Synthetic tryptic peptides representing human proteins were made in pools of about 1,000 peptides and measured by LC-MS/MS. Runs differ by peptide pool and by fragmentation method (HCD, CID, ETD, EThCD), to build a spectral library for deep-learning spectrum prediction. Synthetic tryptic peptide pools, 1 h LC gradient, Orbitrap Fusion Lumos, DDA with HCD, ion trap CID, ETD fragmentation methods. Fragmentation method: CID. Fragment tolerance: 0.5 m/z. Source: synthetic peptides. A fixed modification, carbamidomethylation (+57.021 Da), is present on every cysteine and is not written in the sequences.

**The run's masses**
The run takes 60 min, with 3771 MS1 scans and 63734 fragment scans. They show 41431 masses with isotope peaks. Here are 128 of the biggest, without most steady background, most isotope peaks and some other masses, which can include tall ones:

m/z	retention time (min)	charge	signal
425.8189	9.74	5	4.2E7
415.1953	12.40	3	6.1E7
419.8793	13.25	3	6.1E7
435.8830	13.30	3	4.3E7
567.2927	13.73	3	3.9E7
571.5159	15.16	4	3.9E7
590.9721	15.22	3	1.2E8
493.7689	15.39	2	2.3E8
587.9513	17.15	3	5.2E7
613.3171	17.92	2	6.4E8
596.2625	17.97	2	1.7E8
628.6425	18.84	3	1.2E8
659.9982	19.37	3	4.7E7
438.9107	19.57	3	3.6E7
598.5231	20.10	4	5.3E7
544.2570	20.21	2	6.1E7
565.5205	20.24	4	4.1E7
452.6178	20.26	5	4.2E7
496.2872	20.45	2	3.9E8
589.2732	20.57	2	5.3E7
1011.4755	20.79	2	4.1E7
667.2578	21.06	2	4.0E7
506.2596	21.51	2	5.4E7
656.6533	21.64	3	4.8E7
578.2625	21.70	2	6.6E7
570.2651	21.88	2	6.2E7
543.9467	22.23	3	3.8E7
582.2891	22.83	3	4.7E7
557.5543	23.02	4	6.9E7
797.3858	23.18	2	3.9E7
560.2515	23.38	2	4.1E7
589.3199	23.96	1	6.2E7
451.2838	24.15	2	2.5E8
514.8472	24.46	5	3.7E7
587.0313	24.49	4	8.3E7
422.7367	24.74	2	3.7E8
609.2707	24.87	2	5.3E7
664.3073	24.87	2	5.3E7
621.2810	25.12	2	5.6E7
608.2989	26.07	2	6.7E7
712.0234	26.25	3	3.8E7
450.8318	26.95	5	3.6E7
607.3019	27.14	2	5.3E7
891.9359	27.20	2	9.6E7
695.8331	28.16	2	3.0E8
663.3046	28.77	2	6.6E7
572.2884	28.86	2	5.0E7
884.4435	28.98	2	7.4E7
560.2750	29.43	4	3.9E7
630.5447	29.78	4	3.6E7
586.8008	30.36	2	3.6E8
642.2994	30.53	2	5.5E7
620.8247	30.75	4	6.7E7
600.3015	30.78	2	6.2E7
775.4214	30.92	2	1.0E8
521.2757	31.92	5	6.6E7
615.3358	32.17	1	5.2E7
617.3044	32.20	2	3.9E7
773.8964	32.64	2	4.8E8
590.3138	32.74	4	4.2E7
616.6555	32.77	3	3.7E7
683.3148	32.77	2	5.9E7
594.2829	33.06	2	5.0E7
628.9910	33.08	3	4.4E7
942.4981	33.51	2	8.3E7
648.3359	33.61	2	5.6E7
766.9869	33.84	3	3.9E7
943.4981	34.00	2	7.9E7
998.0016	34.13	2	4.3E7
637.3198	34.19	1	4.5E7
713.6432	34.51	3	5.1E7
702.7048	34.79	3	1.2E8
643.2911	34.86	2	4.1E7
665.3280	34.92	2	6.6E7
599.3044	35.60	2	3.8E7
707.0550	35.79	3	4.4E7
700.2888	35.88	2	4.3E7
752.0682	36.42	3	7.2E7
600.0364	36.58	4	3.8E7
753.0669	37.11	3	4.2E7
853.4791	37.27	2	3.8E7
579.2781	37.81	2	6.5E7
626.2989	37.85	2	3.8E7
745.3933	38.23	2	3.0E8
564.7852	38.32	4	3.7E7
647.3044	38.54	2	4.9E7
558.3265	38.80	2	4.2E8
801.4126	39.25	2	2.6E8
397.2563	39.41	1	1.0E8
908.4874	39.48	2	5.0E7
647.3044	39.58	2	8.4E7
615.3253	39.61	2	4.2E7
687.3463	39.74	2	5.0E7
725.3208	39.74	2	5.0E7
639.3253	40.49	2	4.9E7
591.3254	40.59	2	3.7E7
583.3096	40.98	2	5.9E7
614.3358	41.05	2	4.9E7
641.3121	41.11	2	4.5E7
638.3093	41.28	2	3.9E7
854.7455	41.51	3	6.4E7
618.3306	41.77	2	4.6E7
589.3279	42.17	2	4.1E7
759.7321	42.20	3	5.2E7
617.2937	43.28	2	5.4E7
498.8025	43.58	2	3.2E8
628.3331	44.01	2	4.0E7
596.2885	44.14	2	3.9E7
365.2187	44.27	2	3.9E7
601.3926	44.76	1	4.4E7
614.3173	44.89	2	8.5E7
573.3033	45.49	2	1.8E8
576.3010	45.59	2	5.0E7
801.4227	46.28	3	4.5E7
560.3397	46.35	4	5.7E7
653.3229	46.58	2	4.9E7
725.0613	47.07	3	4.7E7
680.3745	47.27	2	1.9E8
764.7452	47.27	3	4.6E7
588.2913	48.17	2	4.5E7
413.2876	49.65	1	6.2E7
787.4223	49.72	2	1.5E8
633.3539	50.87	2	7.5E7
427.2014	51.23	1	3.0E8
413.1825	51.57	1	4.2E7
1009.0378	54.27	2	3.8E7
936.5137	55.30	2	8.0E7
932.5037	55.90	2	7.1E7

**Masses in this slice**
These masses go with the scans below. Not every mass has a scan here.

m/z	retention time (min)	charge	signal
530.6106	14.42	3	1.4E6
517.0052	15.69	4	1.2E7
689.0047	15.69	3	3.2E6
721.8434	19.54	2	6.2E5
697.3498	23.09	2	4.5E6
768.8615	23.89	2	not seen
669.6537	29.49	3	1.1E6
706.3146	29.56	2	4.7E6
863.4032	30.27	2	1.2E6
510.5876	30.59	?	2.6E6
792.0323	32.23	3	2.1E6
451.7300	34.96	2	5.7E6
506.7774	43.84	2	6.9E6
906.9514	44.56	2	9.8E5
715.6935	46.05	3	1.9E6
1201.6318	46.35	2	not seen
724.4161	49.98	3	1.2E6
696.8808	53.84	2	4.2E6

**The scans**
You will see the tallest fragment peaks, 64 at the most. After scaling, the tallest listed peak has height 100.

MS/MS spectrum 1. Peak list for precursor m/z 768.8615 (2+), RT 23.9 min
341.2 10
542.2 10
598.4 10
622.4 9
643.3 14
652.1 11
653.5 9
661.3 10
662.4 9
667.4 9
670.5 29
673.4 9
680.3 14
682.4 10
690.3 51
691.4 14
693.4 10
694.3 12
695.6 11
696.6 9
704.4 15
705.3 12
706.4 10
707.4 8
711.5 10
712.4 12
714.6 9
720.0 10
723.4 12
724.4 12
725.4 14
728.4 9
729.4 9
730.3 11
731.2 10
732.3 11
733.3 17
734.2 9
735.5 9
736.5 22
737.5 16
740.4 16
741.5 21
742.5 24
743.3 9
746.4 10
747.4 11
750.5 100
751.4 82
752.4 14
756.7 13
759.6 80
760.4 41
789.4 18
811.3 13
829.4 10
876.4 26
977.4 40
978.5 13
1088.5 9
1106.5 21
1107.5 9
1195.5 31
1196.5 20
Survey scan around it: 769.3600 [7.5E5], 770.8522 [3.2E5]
Identified fragments: 542.2 (b5-18), 643.3 (b6-18), 661.3 (b6), 690.3 (y6), 691.4 (y6 isotope), 704.4 (y13^2+), 730.3 (b7-18), 759.6 (prec-18^2+), 789.4 (y7), 829.4 (b8-18), 876.4 (y8), 977.4 (y9), 978.5 (y9 isotope), 1088.5 (y10-18), 1106.5 (y10), 1107.5 (y10 isotope)
Best match: ESTLETSVNQDTGR [probable]

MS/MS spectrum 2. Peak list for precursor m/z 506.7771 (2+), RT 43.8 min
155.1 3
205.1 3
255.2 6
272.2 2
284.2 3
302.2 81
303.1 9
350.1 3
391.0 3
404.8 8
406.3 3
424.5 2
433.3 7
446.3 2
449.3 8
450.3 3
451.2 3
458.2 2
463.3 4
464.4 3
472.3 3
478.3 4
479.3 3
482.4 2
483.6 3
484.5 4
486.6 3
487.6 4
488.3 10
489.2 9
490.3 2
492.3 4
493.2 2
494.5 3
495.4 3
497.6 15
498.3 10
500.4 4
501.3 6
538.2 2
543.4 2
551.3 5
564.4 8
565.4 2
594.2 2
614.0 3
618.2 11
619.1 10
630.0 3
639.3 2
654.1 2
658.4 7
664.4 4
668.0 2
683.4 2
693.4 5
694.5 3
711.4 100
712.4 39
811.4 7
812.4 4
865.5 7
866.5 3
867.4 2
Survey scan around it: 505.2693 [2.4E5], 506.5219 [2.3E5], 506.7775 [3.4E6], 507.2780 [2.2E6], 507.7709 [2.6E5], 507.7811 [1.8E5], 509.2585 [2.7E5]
Identified fragments: 205.1 (y2), 284.2 (y3-18), 302.2 (y3), 404.8 (b7^2+), 433.3 (b4-18), 449.3 (y4), 450.3 (y4 isotope), 451.2 (b4), 497.6 (prec-18^2+), 564.4 (b5), 565.4 (b5 isotope), 683.4 (a6), 693.4 (b6-18), 694.5 (b6-18 isotope), 711.4 (b6), 712.4 (b6 isotope), 865.5 (b8), 866.5 (b8 isotope)
Best match: VTLHLFPGE [confident]

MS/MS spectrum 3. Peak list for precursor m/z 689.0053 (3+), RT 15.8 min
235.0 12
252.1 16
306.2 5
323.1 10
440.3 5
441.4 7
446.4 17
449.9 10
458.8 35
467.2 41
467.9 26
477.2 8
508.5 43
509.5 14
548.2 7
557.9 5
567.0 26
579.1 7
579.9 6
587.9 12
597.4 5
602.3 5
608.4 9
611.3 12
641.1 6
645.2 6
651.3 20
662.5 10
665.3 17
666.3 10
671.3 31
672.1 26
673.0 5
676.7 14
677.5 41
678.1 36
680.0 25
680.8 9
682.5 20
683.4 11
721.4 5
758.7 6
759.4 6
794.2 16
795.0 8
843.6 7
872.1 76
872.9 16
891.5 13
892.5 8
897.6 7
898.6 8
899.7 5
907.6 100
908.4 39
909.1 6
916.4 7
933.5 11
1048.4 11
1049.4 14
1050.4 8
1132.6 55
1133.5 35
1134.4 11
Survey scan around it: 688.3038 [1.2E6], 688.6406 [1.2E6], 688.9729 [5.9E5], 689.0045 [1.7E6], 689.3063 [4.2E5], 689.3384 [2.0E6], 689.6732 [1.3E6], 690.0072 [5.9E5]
Identified fragments: 235.0 (b2-17), 252.1 (b2), 306.2 (b3-17), 323.1 (b3), 440.3 (y4), 446.4 (y9^2+), 467.2 (b9^2+), 548.2 (b6-17), 557.9 (y12-18^2+), 567.0 (y12^2+), 587.9 (b12^2+), 608.4 (y6), 651.3 (y20^3+), 665.3 (y7), 666.3 (y7 isotope), 721.4 (b7), 794.2 (y8), 795.0 (y8 isotope), 843.6 (y17^2+), 872.1 (y18^2+), 891.5 (y9), 892.5 (y9 isotope), 907.6 (y19^2+), 916.4 (b9-17), 933.5 (b9), 1132.6 (y12), 1133.5 (y12 isotope)
Best match: NHAGGQRPDPGSPEGPAPPAR [confident]

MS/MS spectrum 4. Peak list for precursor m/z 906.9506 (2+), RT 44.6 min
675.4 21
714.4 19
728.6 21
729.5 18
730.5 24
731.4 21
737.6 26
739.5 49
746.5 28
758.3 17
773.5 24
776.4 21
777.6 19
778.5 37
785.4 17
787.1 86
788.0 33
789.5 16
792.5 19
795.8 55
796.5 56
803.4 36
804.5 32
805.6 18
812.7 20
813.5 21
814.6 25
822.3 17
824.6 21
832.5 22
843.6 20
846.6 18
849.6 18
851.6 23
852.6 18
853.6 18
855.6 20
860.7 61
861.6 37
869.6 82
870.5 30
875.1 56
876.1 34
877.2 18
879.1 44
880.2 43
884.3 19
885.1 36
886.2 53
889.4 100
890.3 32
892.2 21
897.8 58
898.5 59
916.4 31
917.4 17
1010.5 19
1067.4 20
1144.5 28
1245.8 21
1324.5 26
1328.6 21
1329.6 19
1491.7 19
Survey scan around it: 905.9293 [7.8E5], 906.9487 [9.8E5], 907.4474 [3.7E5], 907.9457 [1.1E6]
Identified fragments: 714.4 (b7-18), 785.4 (b8-18), 803.4 (b8), 869.6 (b16^2+), 916.4 (b9), 917.4 (b9 isotope), 1010.5 (y9), 1328.6 (b13), 1329.6 (b13 isotope), 1491.7 (b14)
Best match: TFHTSSAAIGNQLYVFG [probable]

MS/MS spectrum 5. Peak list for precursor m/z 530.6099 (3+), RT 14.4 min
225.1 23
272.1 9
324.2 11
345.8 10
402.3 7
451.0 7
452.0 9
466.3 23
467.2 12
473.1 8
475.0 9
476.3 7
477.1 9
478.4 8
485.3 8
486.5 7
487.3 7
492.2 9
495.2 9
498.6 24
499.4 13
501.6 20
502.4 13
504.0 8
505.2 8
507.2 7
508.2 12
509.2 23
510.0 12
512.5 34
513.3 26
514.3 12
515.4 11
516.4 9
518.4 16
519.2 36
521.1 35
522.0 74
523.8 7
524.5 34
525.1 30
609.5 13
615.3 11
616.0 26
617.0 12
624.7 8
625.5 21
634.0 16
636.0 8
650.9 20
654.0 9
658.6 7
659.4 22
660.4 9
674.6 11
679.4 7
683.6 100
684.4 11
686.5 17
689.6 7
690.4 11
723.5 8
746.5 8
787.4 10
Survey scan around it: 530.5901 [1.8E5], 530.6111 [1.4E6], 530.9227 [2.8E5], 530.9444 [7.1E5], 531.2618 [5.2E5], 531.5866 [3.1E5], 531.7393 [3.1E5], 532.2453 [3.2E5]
Identified fragments: 225.1 (b2), 324.2 (b3), 345.8 (b6^2+), 402.3 (b7^2+), 451.0 (y8^2+), 466.3 (b8^2+), 519.2 (y9^2+), 634.0 (y11^2+), 659.4 (y6), 660.4 (y6 isotope), 683.6 (y12^2+), 690.4 (b6), 787.4 (y7)
Best match: SHVQTHLQQPSTAR [confident]

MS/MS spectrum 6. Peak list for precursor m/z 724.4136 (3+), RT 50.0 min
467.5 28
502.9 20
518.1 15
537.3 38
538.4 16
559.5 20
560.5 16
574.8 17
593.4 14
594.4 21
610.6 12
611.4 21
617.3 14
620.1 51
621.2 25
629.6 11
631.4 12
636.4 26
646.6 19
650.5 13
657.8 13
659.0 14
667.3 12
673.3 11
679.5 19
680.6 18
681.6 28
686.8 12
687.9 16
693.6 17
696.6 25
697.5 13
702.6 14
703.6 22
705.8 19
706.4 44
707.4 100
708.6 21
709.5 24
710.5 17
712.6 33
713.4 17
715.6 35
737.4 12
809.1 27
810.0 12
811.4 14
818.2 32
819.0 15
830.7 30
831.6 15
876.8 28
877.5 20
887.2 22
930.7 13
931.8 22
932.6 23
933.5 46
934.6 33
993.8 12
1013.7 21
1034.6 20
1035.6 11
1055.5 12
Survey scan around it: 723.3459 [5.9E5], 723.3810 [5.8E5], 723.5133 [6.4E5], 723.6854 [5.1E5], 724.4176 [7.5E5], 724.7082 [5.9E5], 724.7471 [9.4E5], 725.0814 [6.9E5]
Identified fragments: 518.1 (y10^2+), 537.3 (y5), 538.4 (y5 isotope), 620.1 (b11^2+), 650.5 (y6), 679.5 (b6), 737.4 (y7), 818.2 (b15^2+), 933.5 (y9), 934.6 (y9 isotope), 1034.6 (y10), 1035.6 (y10 isotope)
Best match: QHLSNVLMTLTPVSLPPPVK [probable]

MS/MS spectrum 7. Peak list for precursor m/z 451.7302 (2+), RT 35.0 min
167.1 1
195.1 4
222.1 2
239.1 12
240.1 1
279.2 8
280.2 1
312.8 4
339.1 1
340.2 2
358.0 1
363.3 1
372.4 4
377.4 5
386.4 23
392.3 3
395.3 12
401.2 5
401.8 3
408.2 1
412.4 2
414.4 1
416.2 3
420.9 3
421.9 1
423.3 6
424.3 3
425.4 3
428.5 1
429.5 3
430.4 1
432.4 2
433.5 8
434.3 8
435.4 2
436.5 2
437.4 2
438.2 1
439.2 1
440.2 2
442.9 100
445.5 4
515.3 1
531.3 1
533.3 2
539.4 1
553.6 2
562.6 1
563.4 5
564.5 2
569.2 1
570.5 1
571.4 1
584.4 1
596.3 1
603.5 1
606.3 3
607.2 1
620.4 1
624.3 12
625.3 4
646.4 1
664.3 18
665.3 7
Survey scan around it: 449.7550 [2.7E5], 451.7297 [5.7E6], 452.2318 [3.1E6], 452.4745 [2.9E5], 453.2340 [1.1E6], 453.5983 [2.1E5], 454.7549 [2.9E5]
Identified fragments: 239.1 (b2), 279.2 (y2), 340.2 (b3), 386.4 (b6^2+), 401.2 (y6^2+), 416.2 (y3), 442.9 (prec-18^2+), 563.4 (y4), 564.5 (y4 isotope), 606.3 (b5-18), 607.2 (b5-18 isotope), 624.3 (b5), 625.3 (b5 isotope), 664.3 (y5), 665.3 (y5 isotope)
Best match: THTFHFL [confident]

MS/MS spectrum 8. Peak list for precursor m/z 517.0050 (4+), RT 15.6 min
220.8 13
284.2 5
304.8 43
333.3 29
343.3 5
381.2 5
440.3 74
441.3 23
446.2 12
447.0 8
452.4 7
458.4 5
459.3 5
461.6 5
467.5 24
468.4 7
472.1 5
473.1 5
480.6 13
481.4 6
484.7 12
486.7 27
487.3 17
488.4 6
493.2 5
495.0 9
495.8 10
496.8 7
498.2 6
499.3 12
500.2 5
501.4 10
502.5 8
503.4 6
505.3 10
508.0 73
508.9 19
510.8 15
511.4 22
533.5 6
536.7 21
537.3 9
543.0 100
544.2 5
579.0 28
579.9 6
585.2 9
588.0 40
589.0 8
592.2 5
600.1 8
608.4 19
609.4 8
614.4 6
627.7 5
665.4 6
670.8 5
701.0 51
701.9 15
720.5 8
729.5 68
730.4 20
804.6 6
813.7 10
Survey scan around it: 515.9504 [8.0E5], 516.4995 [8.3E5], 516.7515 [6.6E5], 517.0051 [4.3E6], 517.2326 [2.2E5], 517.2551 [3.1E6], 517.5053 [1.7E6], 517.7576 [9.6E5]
The same neutral mass as scan 3, in a different charge state and at about the same time. Recurring here: that scan's b12^2+, y4, y6, y7 and y9^2+.
Identified fragments: 220.8 (y4^2+), 304.8 (y6^2+), 333.3 (y7^2+), 343.3 (y3), 440.3 (y4), 441.3 (y4 isotope), 446.2 (y9^2+), 467.5 (b9^2+ or b14^3+), 486.7 (b15^3+), 511.4 (y5), 543.0 (b17^3+), 544.2 (b11^2+), 579.0 (b12-18^2+), 588.0 (b12^2+), 608.4 (y6), 609.4 (y6 isotope), 665.4 (y7), 701.0 (b14^2+), 729.5 (b15^2+), 813.7 (b17^2+)
Best match: NHAGGQRPDPGSPEGPAPPAR [probable]

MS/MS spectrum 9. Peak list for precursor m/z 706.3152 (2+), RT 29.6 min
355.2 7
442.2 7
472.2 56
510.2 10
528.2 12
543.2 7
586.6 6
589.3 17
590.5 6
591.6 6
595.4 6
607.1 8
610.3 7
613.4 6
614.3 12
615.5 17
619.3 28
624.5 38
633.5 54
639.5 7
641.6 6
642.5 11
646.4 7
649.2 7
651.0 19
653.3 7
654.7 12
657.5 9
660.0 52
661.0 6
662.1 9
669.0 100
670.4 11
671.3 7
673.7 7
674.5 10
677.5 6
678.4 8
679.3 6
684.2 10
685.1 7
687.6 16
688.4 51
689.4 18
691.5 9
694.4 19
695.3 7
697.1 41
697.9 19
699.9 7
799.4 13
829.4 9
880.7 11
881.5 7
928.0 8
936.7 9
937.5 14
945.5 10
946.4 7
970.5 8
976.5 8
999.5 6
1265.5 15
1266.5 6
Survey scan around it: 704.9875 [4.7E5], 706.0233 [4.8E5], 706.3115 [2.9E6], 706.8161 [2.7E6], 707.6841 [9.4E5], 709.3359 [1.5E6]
Identified fragments: 442.2 (y5), 543.2 (y6), 614.3 (y7), 633.5 (b13^2+), 669.0 (b14^2+ or y14-18^2+), 670.4 (b7), 697.1 (prec-18^2+), 829.4 (y9), 970.5 (b10), 976.5 (y10), 1265.5 (b13), 1266.5 (b13 isotope)
Best match: GGFSSFSQATHSAAG [confident]

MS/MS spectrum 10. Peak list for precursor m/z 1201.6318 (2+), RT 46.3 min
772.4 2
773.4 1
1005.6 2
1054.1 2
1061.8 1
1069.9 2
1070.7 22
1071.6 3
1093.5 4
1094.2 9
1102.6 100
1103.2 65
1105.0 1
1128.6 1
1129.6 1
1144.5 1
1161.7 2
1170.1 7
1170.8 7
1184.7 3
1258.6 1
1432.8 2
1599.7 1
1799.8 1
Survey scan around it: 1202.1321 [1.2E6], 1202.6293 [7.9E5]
Identified fragments: 772.4 (y6), 773.4 (y6 isotope), 1070.7 (b19^2+), 1102.6 (y19^2+)
Best match: AQPPPISLNNLELQDLM(+15.99)HISR [possible]

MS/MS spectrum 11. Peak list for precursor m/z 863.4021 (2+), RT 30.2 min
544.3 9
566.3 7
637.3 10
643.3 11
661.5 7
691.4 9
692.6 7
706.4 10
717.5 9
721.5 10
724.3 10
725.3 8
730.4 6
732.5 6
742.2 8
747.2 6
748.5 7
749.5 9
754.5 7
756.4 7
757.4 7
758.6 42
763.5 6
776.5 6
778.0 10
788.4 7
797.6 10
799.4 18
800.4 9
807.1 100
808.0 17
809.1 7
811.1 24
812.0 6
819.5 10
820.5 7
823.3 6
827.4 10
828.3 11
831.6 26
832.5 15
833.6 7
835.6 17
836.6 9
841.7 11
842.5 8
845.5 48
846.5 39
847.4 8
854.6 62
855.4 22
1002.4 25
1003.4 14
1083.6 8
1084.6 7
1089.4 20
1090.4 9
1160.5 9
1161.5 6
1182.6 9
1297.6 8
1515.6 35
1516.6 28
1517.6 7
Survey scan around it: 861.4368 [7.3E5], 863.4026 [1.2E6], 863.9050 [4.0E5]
Identified fragments: 544.3 (y5), 566.3 (b5), 637.3 (b6), 643.3 (y6), 706.4 (b7-18), 724.3 (b7), 742.2 (y7), 758.6 (y14^2+), 807.1 (y15^2+), 811.1 (b15^2+), 854.6 (prec-18^2+), 1002.4 (y9), 1003.4 (y9 isotope), 1083.6 (b10), 1084.6 (b10 isotope), 1089.4 (y10), 1090.4 (y10 isotope), 1160.5 (y11), 1161.5 (y11 isotope), 1182.6 (b11), 1297.6 (b12), 1515.6 (y14), 1516.6 (y14 isotope)
Best match: LPPEEASPYVVDHGES [confident]

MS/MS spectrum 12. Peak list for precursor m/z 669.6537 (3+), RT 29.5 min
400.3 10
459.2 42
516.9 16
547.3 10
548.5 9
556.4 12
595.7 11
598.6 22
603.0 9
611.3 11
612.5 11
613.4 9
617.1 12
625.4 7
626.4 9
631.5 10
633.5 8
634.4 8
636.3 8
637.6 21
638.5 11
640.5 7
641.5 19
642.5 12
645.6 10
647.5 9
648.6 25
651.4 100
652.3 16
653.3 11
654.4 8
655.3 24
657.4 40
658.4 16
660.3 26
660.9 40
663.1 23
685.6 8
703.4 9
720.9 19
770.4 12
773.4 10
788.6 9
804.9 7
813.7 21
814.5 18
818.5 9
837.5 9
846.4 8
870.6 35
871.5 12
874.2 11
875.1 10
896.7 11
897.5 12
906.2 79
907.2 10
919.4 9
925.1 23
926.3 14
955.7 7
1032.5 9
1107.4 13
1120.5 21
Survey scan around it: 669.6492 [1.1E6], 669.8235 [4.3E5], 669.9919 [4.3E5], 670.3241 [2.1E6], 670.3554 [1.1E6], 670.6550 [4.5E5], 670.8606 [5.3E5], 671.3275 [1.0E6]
Identified fragments: 516.9 (y9^2+), 685.6 (y12^2+), 720.9 (y13^2+), 770.4 (y14^2+ or y7-18), 804.9 (y15-18^2+), 870.6 (y16^2+), 906.2 (y17^2+), 955.7 (y18^2+), 1032.5 (y9)
Best match: PVAISVASYSPM(+15.99)SSQDHSK [confident]

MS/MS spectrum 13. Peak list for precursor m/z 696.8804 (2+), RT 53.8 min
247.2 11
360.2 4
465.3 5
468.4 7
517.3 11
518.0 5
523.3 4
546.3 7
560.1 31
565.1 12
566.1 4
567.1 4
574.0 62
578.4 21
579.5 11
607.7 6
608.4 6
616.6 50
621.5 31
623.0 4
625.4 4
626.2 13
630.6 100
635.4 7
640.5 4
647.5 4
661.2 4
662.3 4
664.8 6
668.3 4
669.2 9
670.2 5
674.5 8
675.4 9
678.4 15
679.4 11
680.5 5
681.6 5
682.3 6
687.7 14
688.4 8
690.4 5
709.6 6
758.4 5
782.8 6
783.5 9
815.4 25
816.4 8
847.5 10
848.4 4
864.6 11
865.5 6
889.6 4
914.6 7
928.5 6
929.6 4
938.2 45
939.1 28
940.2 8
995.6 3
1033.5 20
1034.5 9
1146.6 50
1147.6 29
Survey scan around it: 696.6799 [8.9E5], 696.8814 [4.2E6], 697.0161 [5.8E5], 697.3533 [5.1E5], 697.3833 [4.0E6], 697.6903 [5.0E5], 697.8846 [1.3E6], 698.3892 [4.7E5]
Identified fragments: 247.2 (y2), 360.2 (y3), 465.3 (b4), 517.3 (b9^2+), 546.3 (y4), 574.0 (b10^2+), 578.4 (b5), 579.5 (b5 isotope), 621.5 (b11-18^2+), 630.6 (b11^2+), 635.4 (b6), 640.5 (y11^2+), 661.2 (y5), 687.7 (prec-18^2+), 758.4 (y6), 815.4 (y7), 816.4 (y7 isotope), 847.5 (b8), 848.4 (b8 isotope), 928.5 (y8), 929.6 (y8 isotope), 1033.5 (b9), 1034.5 (b9 isotope), 1146.6 (b10), 1147.6 (b10 isotope)
Best match: LTHLLGPDWLLD [confident]

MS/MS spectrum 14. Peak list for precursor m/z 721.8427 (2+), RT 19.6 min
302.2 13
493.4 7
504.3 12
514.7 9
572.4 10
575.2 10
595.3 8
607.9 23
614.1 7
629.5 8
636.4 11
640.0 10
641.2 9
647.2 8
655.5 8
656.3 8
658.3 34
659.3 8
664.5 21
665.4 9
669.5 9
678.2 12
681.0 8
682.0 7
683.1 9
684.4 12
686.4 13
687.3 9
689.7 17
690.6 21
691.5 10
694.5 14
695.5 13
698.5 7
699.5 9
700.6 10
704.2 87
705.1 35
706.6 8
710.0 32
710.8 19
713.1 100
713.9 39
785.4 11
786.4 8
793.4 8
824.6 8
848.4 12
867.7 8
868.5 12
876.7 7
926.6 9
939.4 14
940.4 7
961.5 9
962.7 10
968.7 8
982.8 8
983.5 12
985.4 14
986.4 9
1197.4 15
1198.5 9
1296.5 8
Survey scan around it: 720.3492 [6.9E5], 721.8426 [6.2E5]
Identified fragments: 493.4 (y9^2+), 504.3 (y4), 572.4 (y11^2+), 595.3 (b6), 607.9 (y12^2+), 664.5 (y13^2+), 713.1 (prec-18^2+), 824.6 (b9), 848.4 (y8), 939.4 (b10), 940.4 (b10 isotope), 985.4 (y9), 986.4 (y9 isotope), 1197.4 (b12), 1198.5 (b12 isotope), 1296.5 (b13)
Best match: DLAGTHSAADEEVK [confident]

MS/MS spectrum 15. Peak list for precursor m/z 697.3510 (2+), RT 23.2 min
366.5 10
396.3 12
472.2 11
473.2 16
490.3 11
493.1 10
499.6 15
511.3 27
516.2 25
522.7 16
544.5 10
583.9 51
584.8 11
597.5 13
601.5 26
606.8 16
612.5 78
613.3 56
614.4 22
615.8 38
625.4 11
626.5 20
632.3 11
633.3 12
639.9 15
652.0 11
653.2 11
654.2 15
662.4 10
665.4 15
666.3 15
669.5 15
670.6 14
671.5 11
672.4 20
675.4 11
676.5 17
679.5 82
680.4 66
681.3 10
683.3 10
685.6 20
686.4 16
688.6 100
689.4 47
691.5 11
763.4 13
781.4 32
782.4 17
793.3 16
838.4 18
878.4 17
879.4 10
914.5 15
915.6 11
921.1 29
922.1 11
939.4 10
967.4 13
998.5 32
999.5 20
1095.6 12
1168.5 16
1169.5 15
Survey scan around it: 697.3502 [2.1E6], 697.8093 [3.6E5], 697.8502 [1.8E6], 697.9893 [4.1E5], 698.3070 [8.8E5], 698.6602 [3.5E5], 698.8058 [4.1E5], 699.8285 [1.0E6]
Identified fragments: 473.2 (y5), 544.5 (y6), 601.5 (y7), 626.5 (y15^2+), 633.3 (b8-18), 672.4 (y8), 688.6 (prec-18^2+), 793.3 (b10), 914.5 (y12), 915.6 (y12 isotope)
Best match: AAYSSGGGAAGAGLAGR [possible] or AVKKEGGALSEAM(+15.99)S [unlikely]

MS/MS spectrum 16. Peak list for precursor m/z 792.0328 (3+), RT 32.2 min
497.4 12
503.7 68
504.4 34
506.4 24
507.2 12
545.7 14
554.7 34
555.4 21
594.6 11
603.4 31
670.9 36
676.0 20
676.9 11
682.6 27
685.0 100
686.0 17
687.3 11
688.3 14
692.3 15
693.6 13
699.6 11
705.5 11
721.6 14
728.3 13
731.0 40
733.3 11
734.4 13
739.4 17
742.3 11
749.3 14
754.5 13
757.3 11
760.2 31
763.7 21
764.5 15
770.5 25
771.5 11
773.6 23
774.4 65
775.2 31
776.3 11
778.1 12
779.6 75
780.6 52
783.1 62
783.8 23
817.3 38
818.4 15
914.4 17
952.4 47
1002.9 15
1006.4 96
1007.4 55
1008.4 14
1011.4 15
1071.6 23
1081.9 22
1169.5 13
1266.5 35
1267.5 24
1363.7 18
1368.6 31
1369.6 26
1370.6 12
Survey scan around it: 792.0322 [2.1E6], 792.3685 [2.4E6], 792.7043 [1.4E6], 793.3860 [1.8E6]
Identified fragments: 503.7 (y9^2+), 506.4 (b9^2+), 545.7 (b10-18^2+), 554.7 (b10^2+), 603.4 (b11^2+), 682.6 (y12^2+), 685.0 (b12^2+), 688.3 (b6), 731.0 (y13^2+), 733.3 (b13^2+), 749.3 (y7), 779.6 (y14^2+), 817.3 (b7), 818.4 (b7 isotope), 914.4 (b8), 1006.4 (y9), 1007.4 (y9 isotope), 1011.4 (b9), 1169.5 (y10), 1266.5 (y11), 1267.5 (y11 isotope), 1363.7 (y12), 1368.6 (b12), 1369.6 (b12 isotope)
Best match: SSGNWREPPPPYPCIETGDSK [confident]

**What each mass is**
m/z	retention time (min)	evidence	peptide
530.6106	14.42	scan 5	SHVQTHLQQPSTAR
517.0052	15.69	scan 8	NHAGGQRPDPGSPEGPAPPAR
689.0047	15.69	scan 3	NHAGGQRPDPGSPEGPAPPAR
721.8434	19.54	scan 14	DLAGTHSAADEEVK
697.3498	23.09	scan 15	AAYSSGGGAAGAGLAGR (only a guess)
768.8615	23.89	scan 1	ESTLETSVNQDTGR
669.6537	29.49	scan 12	PVAISVASYSPM(+15.99)SSQDHSK
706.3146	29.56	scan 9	GGFSSFSQATHSAAG
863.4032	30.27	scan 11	LPPEEASPYVVDHGES
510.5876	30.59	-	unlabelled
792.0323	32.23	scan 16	SSGNWREPPPPYPCIETGDSK
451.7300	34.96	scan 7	THTFHFL
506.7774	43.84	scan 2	VTLHLFPGE
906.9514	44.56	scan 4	TFHTSSAAIGNQLYVFG
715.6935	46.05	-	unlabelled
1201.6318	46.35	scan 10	AQPPPISLNNLELQDLM(+15.99)HISR (uncertain)
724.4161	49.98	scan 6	QHLSNVLMTLTPVSLPPPVK
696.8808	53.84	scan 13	LTHLLGPDWLLD